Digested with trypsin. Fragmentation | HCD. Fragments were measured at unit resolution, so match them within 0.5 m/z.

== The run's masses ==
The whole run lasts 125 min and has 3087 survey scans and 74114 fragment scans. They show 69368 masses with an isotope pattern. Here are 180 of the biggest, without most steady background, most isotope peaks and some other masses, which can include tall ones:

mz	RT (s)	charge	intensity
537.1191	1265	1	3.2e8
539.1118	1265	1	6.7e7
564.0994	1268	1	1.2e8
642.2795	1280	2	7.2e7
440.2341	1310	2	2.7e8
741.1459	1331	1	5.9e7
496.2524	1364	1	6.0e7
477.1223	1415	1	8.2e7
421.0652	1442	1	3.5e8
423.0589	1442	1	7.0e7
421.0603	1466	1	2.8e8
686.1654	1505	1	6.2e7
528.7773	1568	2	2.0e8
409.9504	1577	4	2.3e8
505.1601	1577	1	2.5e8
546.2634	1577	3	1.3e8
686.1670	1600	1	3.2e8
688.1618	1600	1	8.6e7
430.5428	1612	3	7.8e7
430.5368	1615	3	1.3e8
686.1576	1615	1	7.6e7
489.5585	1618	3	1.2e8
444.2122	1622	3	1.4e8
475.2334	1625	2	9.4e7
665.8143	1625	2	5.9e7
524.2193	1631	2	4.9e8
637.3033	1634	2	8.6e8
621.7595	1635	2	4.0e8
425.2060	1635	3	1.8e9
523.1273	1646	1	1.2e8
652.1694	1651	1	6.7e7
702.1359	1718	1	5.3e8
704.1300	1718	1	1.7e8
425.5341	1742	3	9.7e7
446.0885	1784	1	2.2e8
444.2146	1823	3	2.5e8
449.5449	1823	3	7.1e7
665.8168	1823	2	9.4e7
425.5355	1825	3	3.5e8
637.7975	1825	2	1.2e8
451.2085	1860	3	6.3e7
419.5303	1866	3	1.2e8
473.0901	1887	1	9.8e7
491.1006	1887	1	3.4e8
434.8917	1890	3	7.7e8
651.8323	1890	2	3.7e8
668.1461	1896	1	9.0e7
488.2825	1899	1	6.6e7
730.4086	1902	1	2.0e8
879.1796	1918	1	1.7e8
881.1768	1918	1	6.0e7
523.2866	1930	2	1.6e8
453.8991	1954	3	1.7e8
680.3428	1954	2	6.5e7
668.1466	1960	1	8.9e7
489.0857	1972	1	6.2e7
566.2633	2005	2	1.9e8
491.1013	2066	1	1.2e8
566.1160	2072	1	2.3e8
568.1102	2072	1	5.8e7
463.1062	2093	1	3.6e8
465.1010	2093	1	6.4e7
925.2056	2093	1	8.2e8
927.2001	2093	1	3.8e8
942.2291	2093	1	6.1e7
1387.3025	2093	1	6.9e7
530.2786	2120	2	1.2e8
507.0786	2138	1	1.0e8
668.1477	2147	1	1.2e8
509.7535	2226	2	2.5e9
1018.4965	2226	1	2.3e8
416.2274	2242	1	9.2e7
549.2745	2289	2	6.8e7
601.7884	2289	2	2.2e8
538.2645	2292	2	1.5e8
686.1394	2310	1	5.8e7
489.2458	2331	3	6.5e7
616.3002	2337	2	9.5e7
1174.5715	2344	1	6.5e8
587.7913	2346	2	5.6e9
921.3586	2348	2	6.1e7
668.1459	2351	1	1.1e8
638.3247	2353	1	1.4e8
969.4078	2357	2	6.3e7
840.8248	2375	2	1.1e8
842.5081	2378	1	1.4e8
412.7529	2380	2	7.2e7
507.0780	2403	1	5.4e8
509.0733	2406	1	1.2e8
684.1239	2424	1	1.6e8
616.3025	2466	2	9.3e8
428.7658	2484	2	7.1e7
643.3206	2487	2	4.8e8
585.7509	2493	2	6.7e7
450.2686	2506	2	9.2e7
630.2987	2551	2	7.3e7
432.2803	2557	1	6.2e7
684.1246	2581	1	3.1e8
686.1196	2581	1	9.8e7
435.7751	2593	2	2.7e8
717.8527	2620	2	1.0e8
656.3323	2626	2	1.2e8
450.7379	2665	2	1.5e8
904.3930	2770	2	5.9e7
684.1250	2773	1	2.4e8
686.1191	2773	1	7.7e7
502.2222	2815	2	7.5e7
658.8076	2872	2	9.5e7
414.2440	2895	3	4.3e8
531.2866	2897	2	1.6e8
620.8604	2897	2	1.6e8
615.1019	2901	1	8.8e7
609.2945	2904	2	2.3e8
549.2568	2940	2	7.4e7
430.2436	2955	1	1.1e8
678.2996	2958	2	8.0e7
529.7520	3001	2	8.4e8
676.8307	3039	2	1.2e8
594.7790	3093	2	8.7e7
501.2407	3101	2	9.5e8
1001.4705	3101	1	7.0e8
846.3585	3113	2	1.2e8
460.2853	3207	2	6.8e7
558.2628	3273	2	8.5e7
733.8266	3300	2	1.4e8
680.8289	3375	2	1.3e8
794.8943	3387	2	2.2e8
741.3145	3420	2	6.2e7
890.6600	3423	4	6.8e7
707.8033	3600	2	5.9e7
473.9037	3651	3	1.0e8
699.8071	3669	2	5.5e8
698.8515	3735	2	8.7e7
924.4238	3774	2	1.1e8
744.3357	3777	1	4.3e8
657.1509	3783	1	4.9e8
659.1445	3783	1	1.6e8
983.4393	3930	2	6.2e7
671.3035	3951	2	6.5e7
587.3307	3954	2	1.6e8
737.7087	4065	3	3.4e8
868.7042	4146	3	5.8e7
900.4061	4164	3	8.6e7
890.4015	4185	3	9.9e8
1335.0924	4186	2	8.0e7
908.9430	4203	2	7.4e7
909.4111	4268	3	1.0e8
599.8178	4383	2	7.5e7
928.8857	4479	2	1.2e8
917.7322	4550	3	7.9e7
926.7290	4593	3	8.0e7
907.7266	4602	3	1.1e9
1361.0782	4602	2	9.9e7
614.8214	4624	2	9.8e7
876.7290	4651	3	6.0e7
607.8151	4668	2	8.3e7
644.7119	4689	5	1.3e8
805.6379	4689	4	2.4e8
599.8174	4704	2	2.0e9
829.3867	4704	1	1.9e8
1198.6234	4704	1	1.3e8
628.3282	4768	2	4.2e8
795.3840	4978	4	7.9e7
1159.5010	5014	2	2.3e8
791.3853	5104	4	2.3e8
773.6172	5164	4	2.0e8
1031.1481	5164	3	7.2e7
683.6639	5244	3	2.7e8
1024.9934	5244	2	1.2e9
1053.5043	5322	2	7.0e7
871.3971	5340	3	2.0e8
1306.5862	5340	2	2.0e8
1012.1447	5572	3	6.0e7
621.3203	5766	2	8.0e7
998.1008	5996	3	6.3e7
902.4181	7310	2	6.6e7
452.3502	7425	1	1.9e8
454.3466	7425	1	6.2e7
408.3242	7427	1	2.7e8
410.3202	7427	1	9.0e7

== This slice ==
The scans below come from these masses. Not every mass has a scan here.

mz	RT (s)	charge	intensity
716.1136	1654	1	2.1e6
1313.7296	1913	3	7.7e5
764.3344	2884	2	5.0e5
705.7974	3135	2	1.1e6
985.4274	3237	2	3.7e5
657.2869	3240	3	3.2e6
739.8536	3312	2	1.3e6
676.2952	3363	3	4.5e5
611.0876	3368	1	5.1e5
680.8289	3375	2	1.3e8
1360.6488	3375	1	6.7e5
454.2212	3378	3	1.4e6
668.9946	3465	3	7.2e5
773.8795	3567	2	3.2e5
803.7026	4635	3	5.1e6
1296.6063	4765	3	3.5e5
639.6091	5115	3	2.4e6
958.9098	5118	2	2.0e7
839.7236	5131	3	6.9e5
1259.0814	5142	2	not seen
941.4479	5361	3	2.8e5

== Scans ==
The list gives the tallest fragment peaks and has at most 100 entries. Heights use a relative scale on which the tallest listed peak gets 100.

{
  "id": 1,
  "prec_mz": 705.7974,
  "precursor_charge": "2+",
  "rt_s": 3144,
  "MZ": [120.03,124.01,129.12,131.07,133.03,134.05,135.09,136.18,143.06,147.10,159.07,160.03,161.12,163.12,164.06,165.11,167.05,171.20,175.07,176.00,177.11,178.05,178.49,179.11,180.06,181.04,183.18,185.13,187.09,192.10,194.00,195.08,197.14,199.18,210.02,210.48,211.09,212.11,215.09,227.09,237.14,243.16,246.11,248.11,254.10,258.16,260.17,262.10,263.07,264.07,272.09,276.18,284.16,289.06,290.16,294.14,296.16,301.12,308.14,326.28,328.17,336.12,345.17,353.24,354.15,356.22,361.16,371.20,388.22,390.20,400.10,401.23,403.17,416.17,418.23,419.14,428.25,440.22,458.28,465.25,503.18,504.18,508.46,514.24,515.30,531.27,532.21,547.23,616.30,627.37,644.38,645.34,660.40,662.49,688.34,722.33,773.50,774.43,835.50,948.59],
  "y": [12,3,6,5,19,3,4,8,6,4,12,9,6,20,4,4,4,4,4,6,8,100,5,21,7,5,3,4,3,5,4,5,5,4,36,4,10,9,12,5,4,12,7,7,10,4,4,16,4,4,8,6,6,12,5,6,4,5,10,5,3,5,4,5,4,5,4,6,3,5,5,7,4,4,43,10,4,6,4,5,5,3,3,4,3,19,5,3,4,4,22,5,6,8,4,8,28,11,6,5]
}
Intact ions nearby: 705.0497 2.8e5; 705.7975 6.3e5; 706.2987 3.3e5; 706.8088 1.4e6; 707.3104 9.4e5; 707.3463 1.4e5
ID: C[Carbamidomethyl]QEILEVDC[Carbamidomethyl]SAS
Estimated probability: 99%
Other possibilities: n/a
Identified fragments:
133.03,a1
159.07,y2-H2O
177.11,y2
246.11,y3-H2O
272.09,b2-NH3
289.06,b2
390.20,a3
400.10,b3-H2O
401.23,b3-NH3
418.23,b3
419.14,b3 M+1
514.24,b4-NH3
531.27,b4
532.21,b4 M+1
627.37,b5-NH3
644.38,b5
645.34,b5 M+1
773.50,b6
774.43,b6 M+1

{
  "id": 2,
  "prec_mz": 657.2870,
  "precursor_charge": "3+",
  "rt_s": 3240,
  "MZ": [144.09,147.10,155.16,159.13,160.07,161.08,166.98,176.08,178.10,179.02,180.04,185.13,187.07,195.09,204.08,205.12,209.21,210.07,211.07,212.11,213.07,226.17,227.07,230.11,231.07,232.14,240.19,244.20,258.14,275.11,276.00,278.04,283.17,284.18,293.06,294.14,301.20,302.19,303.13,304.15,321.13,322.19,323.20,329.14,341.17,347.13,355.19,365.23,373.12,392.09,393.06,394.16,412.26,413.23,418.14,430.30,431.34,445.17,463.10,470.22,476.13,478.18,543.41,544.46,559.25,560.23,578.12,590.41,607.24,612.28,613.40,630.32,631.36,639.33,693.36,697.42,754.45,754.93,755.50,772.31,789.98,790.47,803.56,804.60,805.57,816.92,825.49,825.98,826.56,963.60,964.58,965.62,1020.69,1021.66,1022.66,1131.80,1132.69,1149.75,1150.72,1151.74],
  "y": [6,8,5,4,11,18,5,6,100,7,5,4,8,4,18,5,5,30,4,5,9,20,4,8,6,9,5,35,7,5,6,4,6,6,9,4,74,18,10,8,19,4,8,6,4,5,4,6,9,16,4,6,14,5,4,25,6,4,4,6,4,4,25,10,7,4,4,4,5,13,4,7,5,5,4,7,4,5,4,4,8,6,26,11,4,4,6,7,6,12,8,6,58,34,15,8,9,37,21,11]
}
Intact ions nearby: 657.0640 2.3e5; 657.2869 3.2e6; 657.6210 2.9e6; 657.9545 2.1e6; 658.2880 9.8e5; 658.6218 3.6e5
ID: C[Carbamidomethyl]C[Carbamidomethyl]AADDKEGC[Carbamidomethyl]FLLEGPK
Estimated probability: 99%
Other possibilities: n/a
Identified fragments:
147.10,y1
161.08,b2(2+)
226.17,y2-H2O
232.14,b4(2+)
244.20,y2
293.06,a2
301.20,y3
321.13,b2
392.09,b3
393.06,b3 M+1
412.26,y4-H2O
430.30,y4
431.34,y4 M+1
445.17,b4-H2O
543.41,y5
544.46,y5 M+1
693.36,b6
754.45,y13(2+)
789.98,y14(2+)
803.56,y7
804.60,y7 M+1
825.49,y15(2+)
963.60,y8
964.58,y8 M+1
1020.69,y9
1021.66,y9 M+1
1149.75,y10
1150.72,y10 M+1

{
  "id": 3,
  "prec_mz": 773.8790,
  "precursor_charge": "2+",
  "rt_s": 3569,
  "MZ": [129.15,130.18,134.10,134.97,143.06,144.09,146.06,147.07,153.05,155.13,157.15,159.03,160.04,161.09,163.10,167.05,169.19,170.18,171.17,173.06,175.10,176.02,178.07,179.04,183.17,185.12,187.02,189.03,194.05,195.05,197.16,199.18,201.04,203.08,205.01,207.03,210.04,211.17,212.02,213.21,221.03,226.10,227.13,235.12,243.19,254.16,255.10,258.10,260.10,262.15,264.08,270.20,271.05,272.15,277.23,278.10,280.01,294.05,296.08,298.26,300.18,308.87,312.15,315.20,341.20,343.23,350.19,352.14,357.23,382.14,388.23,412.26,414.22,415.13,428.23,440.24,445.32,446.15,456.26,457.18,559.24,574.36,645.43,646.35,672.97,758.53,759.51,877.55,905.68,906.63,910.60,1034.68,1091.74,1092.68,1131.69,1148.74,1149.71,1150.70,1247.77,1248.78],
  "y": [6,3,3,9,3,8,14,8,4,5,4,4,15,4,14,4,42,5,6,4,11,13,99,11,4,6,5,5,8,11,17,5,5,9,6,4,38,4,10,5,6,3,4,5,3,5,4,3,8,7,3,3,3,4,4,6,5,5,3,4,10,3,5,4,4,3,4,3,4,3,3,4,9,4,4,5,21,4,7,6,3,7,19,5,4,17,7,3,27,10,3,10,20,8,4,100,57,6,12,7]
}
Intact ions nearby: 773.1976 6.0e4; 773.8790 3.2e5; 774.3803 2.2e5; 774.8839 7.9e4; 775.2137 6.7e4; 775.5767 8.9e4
ID: SDPVGGEFLAEGGGVR
Estimated probability: 99%
Other possibilities: n/a
Identified fragments:
175.10,a2 or y1
185.12,b2-H2O
203.08,b2
272.15,a3
300.18,b3
445.32,y5
446.15,y5 M+1
456.26,b5
574.36,y6
645.43,y7
646.35,y7 M+1
672.97,y14(2+)
758.53,y8
759.51,y8 M+1
905.68,y9
906.63,y9 M+1
1034.68,y10
1091.74,y11
1092.68,y11 M+1
1148.74,y12
1149.71,y12 M+1
1247.77,y13
1248.78,y13 M+1

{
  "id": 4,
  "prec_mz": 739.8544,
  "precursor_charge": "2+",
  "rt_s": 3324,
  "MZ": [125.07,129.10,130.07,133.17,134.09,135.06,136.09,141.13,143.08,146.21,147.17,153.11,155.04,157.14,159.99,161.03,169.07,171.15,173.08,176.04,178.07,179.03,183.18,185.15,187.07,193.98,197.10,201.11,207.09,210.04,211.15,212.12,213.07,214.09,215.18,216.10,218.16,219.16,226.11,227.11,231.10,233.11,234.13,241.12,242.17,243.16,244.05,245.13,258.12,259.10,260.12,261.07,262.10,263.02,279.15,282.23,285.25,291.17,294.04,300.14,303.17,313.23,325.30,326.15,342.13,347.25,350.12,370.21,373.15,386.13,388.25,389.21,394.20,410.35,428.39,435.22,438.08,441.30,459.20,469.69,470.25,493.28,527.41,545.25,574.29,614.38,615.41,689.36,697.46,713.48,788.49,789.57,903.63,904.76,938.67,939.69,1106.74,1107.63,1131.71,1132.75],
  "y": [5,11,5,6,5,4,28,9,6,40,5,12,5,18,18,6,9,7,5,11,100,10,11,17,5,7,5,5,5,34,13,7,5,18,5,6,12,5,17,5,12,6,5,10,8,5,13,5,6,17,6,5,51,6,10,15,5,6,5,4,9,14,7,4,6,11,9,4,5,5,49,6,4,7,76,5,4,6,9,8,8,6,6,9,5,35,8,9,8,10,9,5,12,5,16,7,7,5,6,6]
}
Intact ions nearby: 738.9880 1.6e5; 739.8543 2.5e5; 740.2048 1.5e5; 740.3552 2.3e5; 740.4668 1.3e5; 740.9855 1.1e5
ID: LAYDLDVDDAPGSK
Estimated probability: 90%
Other possibilities: n/a
Identified fragments:
129.10,y1-H2O
136.09,imm(Y)
157.14,a2
185.15,b2
216.10,y2-H2O
291.17,y3
370.21,y4-H2O
388.25,y4
389.21,y4 M+1
435.22,a4
441.30,y5-H2O
459.20,y5
574.29,y6
689.36,y7
788.49,y8
789.57,y8 M+1
903.63,y9
904.76,y9 M+1

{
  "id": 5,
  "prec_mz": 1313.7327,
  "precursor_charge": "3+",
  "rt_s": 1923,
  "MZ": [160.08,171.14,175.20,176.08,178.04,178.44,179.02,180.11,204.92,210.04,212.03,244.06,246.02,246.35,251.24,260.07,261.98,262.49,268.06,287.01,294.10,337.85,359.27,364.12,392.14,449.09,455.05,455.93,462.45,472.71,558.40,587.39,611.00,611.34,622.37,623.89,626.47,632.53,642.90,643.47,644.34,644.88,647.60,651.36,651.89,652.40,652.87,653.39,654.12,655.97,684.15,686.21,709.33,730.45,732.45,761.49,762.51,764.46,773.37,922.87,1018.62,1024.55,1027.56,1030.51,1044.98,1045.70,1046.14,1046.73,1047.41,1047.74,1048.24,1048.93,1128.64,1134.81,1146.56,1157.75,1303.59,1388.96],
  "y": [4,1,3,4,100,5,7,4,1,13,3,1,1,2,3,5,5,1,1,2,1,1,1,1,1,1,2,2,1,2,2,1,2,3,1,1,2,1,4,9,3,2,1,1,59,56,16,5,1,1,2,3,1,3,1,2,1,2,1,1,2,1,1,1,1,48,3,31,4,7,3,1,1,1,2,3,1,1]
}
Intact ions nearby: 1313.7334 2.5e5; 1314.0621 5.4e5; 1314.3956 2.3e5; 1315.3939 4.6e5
ID: RLVPRRPLSASLGQLNEVGLPSTAILQEEGAVDLPSR
Estimated probability: 35%
Other possibilities: n/a
Identified fragments:
175.20,y1
261.98,y2
455.05,y4-NH3
686.21,y6
761.49,b6-NH3
762.51,b6-NH3 M+1

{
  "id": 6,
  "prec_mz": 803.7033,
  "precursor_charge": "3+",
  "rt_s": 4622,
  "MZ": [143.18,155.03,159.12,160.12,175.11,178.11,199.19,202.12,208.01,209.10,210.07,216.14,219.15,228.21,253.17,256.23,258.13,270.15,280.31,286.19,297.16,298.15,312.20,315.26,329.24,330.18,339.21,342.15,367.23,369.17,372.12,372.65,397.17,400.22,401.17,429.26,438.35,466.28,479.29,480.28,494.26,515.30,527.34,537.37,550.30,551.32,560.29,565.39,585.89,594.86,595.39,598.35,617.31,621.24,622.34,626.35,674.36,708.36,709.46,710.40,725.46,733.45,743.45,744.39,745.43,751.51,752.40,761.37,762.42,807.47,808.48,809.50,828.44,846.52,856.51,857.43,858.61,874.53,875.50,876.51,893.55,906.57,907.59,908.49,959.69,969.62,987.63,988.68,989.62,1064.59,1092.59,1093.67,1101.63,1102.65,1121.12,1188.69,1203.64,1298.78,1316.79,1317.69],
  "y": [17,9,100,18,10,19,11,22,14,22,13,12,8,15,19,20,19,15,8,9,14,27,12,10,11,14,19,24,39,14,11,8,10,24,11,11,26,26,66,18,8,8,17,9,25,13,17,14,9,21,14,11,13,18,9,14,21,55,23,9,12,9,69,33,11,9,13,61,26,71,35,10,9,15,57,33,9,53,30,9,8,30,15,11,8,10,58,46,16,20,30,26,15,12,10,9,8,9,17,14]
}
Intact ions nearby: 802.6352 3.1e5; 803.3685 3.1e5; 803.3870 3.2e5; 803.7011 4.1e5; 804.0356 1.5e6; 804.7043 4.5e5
ID: no peptide assigned

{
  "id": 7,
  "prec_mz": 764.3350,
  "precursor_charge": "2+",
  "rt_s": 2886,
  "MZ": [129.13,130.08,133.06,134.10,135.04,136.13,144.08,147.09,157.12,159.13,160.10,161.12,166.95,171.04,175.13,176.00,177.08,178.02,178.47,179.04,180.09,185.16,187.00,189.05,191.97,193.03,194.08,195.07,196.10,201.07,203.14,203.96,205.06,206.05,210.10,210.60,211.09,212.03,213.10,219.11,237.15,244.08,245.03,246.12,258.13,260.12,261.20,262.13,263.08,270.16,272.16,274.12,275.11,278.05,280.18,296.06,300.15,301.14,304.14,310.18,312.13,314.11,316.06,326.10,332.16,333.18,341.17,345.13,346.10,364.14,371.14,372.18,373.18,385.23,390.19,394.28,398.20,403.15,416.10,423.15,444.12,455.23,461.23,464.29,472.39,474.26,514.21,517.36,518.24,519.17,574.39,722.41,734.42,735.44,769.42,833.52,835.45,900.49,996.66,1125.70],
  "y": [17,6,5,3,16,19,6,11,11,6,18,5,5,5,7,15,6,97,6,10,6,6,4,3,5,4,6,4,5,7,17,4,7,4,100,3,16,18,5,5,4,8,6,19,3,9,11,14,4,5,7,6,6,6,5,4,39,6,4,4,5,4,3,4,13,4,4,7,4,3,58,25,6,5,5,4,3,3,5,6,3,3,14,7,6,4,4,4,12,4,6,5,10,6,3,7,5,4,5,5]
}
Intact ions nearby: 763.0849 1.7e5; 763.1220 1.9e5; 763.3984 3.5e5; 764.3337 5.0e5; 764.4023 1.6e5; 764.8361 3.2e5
ID: SDEAEYVC[Carbamidomethyl]IAENK
Estimated probability: 99%
Other possibilities: n/a
Identified fragments:
129.13,y1-H2O
136.13,imm(Y)
147.09,y1
175.13,a2
185.16,b2-H2O
203.14,b2
244.08,y2-NH3
261.20,y2
304.14,a3
314.11,b3-H2O
332.16,b3
385.23,b4-H2O
390.19,y3
403.15,b4
461.23,y4
514.21,b5-H2O
574.39,y5
734.42,y6
735.44,y6 M+1
833.52,y7

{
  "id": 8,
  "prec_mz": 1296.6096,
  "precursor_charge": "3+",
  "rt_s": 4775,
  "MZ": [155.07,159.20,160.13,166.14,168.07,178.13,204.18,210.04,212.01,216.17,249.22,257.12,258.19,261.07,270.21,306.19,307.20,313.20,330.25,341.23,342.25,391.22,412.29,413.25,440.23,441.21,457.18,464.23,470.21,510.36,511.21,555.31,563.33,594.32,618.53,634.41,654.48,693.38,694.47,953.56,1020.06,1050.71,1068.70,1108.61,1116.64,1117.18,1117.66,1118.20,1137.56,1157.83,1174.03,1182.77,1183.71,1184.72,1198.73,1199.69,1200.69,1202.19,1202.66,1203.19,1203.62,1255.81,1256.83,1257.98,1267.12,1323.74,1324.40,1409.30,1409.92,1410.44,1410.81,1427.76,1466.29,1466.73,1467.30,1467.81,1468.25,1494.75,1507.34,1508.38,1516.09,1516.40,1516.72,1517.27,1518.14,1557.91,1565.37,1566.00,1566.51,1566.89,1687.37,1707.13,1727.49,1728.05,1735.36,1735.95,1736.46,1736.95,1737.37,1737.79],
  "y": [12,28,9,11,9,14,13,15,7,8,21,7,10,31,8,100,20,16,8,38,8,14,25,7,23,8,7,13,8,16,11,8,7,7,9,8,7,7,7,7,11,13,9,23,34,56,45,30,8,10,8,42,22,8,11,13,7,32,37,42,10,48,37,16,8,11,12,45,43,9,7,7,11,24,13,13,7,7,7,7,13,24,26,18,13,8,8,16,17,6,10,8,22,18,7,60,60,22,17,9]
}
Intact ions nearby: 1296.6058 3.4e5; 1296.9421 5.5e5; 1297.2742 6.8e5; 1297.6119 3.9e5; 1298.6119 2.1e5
ID: AAYIPGWVVDGNIEGNPPRPENDEDTQTNVESFTR
Estimated probability: 60%
Other possibilities: n/a
Identified fragments:
159.20,imm(W)
212.01,y3(2+)
258.19,y2-H2O
306.19,b3
391.22,a4
510.36,y4
555.31,b6-H2O
953.56,y8
1116.64,y19(2+)
1117.18,b21(2+)
1182.77,y10
1183.71,y10 M+1
1202.19,y21(2+)
1466.29,y26(2+)
1516.09,y27(2+)
1565.37,y28(2+)
1735.36,y31(2+)

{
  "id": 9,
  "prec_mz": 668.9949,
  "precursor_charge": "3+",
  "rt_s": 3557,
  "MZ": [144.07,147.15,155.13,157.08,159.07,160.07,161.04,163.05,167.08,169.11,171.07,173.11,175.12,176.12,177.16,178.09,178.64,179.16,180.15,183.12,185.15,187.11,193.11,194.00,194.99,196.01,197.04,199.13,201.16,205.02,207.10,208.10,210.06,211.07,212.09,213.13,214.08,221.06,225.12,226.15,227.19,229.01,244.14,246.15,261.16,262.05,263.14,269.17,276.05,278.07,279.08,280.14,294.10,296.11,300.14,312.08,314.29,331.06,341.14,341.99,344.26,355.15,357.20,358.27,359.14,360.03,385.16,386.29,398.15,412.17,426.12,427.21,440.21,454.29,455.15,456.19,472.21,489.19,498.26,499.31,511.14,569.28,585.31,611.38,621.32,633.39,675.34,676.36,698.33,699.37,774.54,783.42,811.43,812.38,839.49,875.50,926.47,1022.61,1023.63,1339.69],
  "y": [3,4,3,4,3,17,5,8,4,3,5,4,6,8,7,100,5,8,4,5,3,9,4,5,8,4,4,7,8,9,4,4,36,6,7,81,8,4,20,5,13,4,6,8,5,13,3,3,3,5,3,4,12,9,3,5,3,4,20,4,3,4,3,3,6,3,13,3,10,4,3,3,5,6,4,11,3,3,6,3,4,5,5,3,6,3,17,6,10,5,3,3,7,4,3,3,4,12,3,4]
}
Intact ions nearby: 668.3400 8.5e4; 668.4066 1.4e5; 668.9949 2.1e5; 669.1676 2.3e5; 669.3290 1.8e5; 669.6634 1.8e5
ID: SHC[Carbamidomethyl]IAEIDKDAVPENLPP
Estimated probability: 99%
Other possibilities: n/a
Identified fragments:
194.99,y2-H2O
207.10,b2-H2O
213.13,y2
225.12,b2
357.20,a3
385.16,b3
386.29,b3 M+1
440.21,y4
498.26,b4
585.31,b10(2+)
698.33,b6
699.37,b6 M+1
811.43,b7
812.38,b7 M+1
926.47,b8
1339.69,b12

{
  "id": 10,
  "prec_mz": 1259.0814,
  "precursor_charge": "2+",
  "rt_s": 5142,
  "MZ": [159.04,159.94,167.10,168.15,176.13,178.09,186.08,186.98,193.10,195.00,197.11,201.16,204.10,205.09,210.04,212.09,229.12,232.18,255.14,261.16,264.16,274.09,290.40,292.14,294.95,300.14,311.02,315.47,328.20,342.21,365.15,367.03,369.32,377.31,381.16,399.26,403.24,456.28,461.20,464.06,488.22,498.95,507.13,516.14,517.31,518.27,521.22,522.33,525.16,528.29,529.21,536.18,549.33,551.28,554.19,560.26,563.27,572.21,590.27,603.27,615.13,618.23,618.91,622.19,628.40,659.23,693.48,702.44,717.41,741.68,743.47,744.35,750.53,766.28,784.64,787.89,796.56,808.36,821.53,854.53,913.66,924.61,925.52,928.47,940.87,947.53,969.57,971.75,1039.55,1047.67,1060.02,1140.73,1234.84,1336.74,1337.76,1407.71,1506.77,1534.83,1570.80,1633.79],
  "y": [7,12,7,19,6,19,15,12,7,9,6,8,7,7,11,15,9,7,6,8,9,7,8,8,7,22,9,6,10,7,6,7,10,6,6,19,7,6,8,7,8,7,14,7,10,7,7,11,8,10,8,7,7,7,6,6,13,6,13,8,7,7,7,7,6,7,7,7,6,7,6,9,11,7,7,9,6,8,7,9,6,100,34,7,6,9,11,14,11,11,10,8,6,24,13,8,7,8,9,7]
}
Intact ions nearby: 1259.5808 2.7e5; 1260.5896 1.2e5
ID: DALVDFSAQYAPEADPYFVQDR
Estimated probability: 98%
Other possibilities: n/a
Identified fragments:
159.04,a2
300.14,b3
381.16,b4-H2O
399.26,b4
517.31,y4
924.61,y7
925.52,y7 M+1
947.53,b9
1039.55,y8
1060.02,y18(2+)
1336.74,y11
1337.76,y11 M+1
1570.80,y13

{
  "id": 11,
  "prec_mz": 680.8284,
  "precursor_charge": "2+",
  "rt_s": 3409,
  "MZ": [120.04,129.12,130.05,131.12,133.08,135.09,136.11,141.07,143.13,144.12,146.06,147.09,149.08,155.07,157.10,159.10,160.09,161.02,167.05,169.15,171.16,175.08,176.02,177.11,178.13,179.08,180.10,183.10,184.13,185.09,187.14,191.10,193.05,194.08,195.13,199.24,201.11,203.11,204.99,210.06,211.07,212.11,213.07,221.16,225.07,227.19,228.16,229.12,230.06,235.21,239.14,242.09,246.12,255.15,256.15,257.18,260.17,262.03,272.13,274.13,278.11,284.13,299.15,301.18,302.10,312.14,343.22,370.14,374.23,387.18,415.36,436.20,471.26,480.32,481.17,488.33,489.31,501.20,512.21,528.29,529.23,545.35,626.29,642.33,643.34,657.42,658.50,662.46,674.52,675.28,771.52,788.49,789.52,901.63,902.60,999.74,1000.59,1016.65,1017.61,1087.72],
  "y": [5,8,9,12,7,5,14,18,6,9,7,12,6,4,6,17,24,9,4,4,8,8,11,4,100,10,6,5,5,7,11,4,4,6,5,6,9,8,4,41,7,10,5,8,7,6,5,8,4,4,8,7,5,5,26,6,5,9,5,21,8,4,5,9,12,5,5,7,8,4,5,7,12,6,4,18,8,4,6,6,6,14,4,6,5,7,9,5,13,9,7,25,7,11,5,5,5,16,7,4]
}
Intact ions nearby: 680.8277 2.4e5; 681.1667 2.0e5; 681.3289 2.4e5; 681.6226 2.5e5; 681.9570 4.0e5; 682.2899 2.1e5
ID: ASDADLNWNNLK
Estimated probability: 99%
Other possibilities: n/a
Identified fragments:
129.12,y1-H2O
130.05,y1-NH3
131.12,a2
141.07,b2-H2O
147.09,y1
246.12,a3
256.15,b3-H2O
260.17,y2
274.13,b3
374.23,y3
471.26,y4-NH3
488.33,y4
489.31,y4 M+1
545.35,a6
657.42,y5-NH3
674.52,y5
771.52,y6-NH3
788.49,y6
789.52,y6 M+1
901.63,y7
902.60,y7 M+1
1016.65,y8
1017.61,y8 M+1
1087.72,y9

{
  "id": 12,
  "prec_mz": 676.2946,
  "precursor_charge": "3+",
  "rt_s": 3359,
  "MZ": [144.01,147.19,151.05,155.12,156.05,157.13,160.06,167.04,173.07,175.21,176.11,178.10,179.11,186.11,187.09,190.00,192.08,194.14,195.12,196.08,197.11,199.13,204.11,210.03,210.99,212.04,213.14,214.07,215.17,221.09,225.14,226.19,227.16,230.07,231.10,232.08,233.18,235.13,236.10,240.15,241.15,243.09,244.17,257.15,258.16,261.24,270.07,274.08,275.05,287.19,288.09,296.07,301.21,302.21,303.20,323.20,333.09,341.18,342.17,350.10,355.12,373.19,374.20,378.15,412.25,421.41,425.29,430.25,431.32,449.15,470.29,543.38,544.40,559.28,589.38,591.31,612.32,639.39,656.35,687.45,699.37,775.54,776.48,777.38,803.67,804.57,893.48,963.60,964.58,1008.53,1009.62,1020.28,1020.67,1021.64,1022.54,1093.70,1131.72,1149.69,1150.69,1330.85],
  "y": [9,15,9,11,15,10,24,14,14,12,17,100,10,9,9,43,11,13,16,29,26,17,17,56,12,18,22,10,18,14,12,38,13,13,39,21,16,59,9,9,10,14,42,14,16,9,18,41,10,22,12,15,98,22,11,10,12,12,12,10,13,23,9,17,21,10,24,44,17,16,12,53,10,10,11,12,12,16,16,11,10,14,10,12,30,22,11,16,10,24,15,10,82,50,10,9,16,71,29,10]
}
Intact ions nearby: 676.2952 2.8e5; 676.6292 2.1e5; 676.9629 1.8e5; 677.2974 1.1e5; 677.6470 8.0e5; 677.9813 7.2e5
Relative to scan 2, the neutral mass is about 57.02 Da heavier. Recurring here: scan 2's y2, y3, y4, y5, y7, y8, y9 and y10. Moved by the same mass: scan 2's b2 to 378.15, b3 to 449.15.
ID: [Carbamidomethyl]-C[Carbamidomethyl]C[Carbamidomethyl]AADDKEGC[Carbamidomethyl]FLLEGPK
Estimated probability: 90%
Other possibilities: n/a
Identified fragments:
147.19,y1
190.00,a1
226.19,y2-H2O
244.17,y2
301.21,y3
350.10,a2
378.15,b2
412.25,y4-H2O
430.25,y4
431.32,y4 M+1
449.15,b3
543.38,y5
544.40,y5 M+1
639.39,y11(2+) or y6-NH3
656.35,y6
803.67,y7
963.60,y8
964.58,y8 M+1
1020.67,y9
1021.64,y9 M+1
1149.69,y10
1150.69,y10 M+1

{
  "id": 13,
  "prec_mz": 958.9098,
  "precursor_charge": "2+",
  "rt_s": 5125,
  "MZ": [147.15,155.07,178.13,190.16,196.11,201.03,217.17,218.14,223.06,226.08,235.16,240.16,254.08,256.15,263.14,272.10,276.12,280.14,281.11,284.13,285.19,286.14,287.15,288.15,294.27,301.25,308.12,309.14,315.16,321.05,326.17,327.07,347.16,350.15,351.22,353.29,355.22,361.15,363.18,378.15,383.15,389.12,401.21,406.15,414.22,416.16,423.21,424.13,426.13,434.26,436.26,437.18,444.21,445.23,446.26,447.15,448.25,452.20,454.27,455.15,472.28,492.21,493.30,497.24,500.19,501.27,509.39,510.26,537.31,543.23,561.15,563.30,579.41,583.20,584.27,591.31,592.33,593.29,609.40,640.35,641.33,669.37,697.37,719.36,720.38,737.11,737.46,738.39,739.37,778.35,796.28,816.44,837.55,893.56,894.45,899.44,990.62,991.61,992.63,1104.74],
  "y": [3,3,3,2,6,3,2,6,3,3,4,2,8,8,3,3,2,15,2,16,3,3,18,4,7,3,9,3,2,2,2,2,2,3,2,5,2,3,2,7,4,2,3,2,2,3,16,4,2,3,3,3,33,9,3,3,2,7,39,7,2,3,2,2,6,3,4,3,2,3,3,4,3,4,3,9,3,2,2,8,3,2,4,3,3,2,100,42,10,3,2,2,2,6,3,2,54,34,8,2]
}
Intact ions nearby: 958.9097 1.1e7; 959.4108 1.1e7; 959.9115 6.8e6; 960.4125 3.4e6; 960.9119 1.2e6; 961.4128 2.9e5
ID: GC[Carbamidomethyl]C[Carbamidomethyl]FDSSIPGVPWC[Carbamidomethyl]FK
Estimated probability: 99%
Other possibilities: n/a
Identified fragments:
147.15,y1
190.16,a2
218.14,b2
294.27,y2
350.15,a3
378.15,b3
436.26,y3-H2O
454.27,y3
455.15,y3 M+1
497.24,a4
719.36,y5-H2O
737.46,y5
738.39,y5 M+1
796.28,b7-H2O
893.56,y7
894.45,y7 M+1
899.44,a8
990.62,y8
991.61,y8 M+1

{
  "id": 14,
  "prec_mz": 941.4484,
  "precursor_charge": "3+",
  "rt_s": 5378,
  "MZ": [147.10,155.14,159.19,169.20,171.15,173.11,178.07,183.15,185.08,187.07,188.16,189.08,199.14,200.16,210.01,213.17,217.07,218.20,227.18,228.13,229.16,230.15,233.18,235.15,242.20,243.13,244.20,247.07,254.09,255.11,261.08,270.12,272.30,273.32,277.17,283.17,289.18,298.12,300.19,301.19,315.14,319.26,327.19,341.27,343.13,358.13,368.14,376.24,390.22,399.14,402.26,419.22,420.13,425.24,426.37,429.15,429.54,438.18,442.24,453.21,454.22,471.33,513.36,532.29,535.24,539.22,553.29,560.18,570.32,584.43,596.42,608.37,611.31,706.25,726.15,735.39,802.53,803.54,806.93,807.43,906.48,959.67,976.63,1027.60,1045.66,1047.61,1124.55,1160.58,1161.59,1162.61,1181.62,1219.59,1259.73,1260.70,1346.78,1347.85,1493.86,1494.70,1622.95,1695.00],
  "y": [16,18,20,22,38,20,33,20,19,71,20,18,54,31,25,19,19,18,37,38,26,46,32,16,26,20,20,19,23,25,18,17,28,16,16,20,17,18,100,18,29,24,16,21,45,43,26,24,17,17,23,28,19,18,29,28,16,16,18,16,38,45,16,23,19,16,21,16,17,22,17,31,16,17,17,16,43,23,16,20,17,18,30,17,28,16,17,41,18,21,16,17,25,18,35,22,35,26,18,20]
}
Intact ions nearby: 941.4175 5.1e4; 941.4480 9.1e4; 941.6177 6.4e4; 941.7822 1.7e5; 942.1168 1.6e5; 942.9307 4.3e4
ID: EGLFLQDNIVAEFSVDENGHMSATAK
Estimated probability: 99%
Other possibilities: n/a
Identified fragments:
147.10,y1
159.19,a2
169.20,b2-H2O
187.07,b2
272.30,a3
300.19,b3
319.26,y3
390.22,y4
608.37,y6
802.53,y8
1027.60,y10-H2O
1045.66,y10
1160.58,y11
1161.59,y11 M+1
1259.73,y12
1260.70,y12 M+1
1346.78,y13
1347.85,y13 M+1
1493.86,y14
1494.70,y14 M+1
1622.95,y15

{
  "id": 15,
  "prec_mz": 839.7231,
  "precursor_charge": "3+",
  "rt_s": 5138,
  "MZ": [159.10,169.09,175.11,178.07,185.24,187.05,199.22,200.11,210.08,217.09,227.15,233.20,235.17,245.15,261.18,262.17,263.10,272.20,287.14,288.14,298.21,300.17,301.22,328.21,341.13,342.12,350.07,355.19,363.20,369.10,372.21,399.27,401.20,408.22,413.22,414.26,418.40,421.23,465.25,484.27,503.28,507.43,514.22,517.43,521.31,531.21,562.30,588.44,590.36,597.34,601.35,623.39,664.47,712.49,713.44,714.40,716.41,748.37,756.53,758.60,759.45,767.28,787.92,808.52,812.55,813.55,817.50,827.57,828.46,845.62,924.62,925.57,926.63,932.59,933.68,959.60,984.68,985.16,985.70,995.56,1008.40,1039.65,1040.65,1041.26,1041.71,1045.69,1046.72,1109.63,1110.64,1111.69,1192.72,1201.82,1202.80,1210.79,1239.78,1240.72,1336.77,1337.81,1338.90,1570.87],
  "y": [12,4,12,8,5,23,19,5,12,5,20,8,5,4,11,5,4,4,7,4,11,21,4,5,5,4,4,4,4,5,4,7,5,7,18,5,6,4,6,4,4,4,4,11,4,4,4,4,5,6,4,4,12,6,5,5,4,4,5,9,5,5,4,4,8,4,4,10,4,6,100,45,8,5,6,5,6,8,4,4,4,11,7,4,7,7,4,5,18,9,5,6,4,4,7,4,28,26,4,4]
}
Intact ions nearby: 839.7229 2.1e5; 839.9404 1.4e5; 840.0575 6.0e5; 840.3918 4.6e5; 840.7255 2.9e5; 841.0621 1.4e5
The same neutral mass as scan 10, at another charge and at about the same time. Recurring here: scan 10's b3, b4, y4, y7, y8, y11 and y13.
ID: DALVDFSAQYAPEADPYFVQDR
Estimated probability: 99%
Other possibilities: n/a
Identified fragments:
159.10,a2
175.11,y1
187.05,b2
300.17,b3
399.27,b4
418.40,y3
517.43,y4
664.47,y5
827.57,y6
828.46,y6 M+1
924.62,y7
925.57,y7 M+1
1039.65,y8
1040.65,y8 M+1
1109.63,y19(2+)
1110.64,y9 or b10
1201.82,y21(2+)
1239.78,y10
1240.72,y10 M+1
1336.77,y11
1337.81,y11 M+1
1570.87,y13

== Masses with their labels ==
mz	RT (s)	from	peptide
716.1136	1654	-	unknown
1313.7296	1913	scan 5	RLVPRRPLSASLGQLNEVGLPSTAILQEEGAVDLPSR (only a guess)
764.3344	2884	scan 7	SDEAEYVC[Carbamidomethyl]IAENK
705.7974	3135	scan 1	C[Carbamidomethyl]QEILEVDC[Carbamidomethyl]SAS
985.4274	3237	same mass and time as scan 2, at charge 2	C[Carbamidomethyl]C[Carbamidomethyl]AADDKEGC[Carbamidomethyl]FLLEGPK
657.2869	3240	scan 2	C[Carbamidomethyl]C[Carbamidomethyl]AADDKEGC[Carbamidomethyl]FLLEGPK
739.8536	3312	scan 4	LAYDLDVDDAPGSK
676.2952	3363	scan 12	[Carbamidomethyl]-C[Carbamidomethyl]C[Carbamidomethyl]AADDKEGC[Carbamidomethyl]FLLEGPK
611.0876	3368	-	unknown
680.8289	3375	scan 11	ASDADLNWNNLK
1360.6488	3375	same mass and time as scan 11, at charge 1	ASDADLNWNNLK
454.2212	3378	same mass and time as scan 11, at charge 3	ASDADLNWNNLK
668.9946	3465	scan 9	SHC[Carbamidomethyl]IAEIDKDAVPENLPP
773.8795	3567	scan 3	SDPVGGEFLAEGGGVR
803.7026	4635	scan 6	unknown
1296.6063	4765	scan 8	AAYIPGWVVDGNIEGNPPRPENDEDTQTNVESFTR (uncertain)
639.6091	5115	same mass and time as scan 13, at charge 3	GC[Carbamidomethyl]C[Carbamidomethyl]FDSSIPGVPWC[Carbamidomethyl]FK
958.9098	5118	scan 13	GC[Carbamidomethyl]C[Carbamidomethyl]FDSSIPGVPWC[Carbamidomethyl]FK
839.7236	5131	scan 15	DALVDFSAQYAPEADPYFVQDR
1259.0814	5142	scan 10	DALVDFSAQYAPEADPYFVQDR
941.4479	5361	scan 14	EGLFLQDNIVAEFSVDENGHMSATAK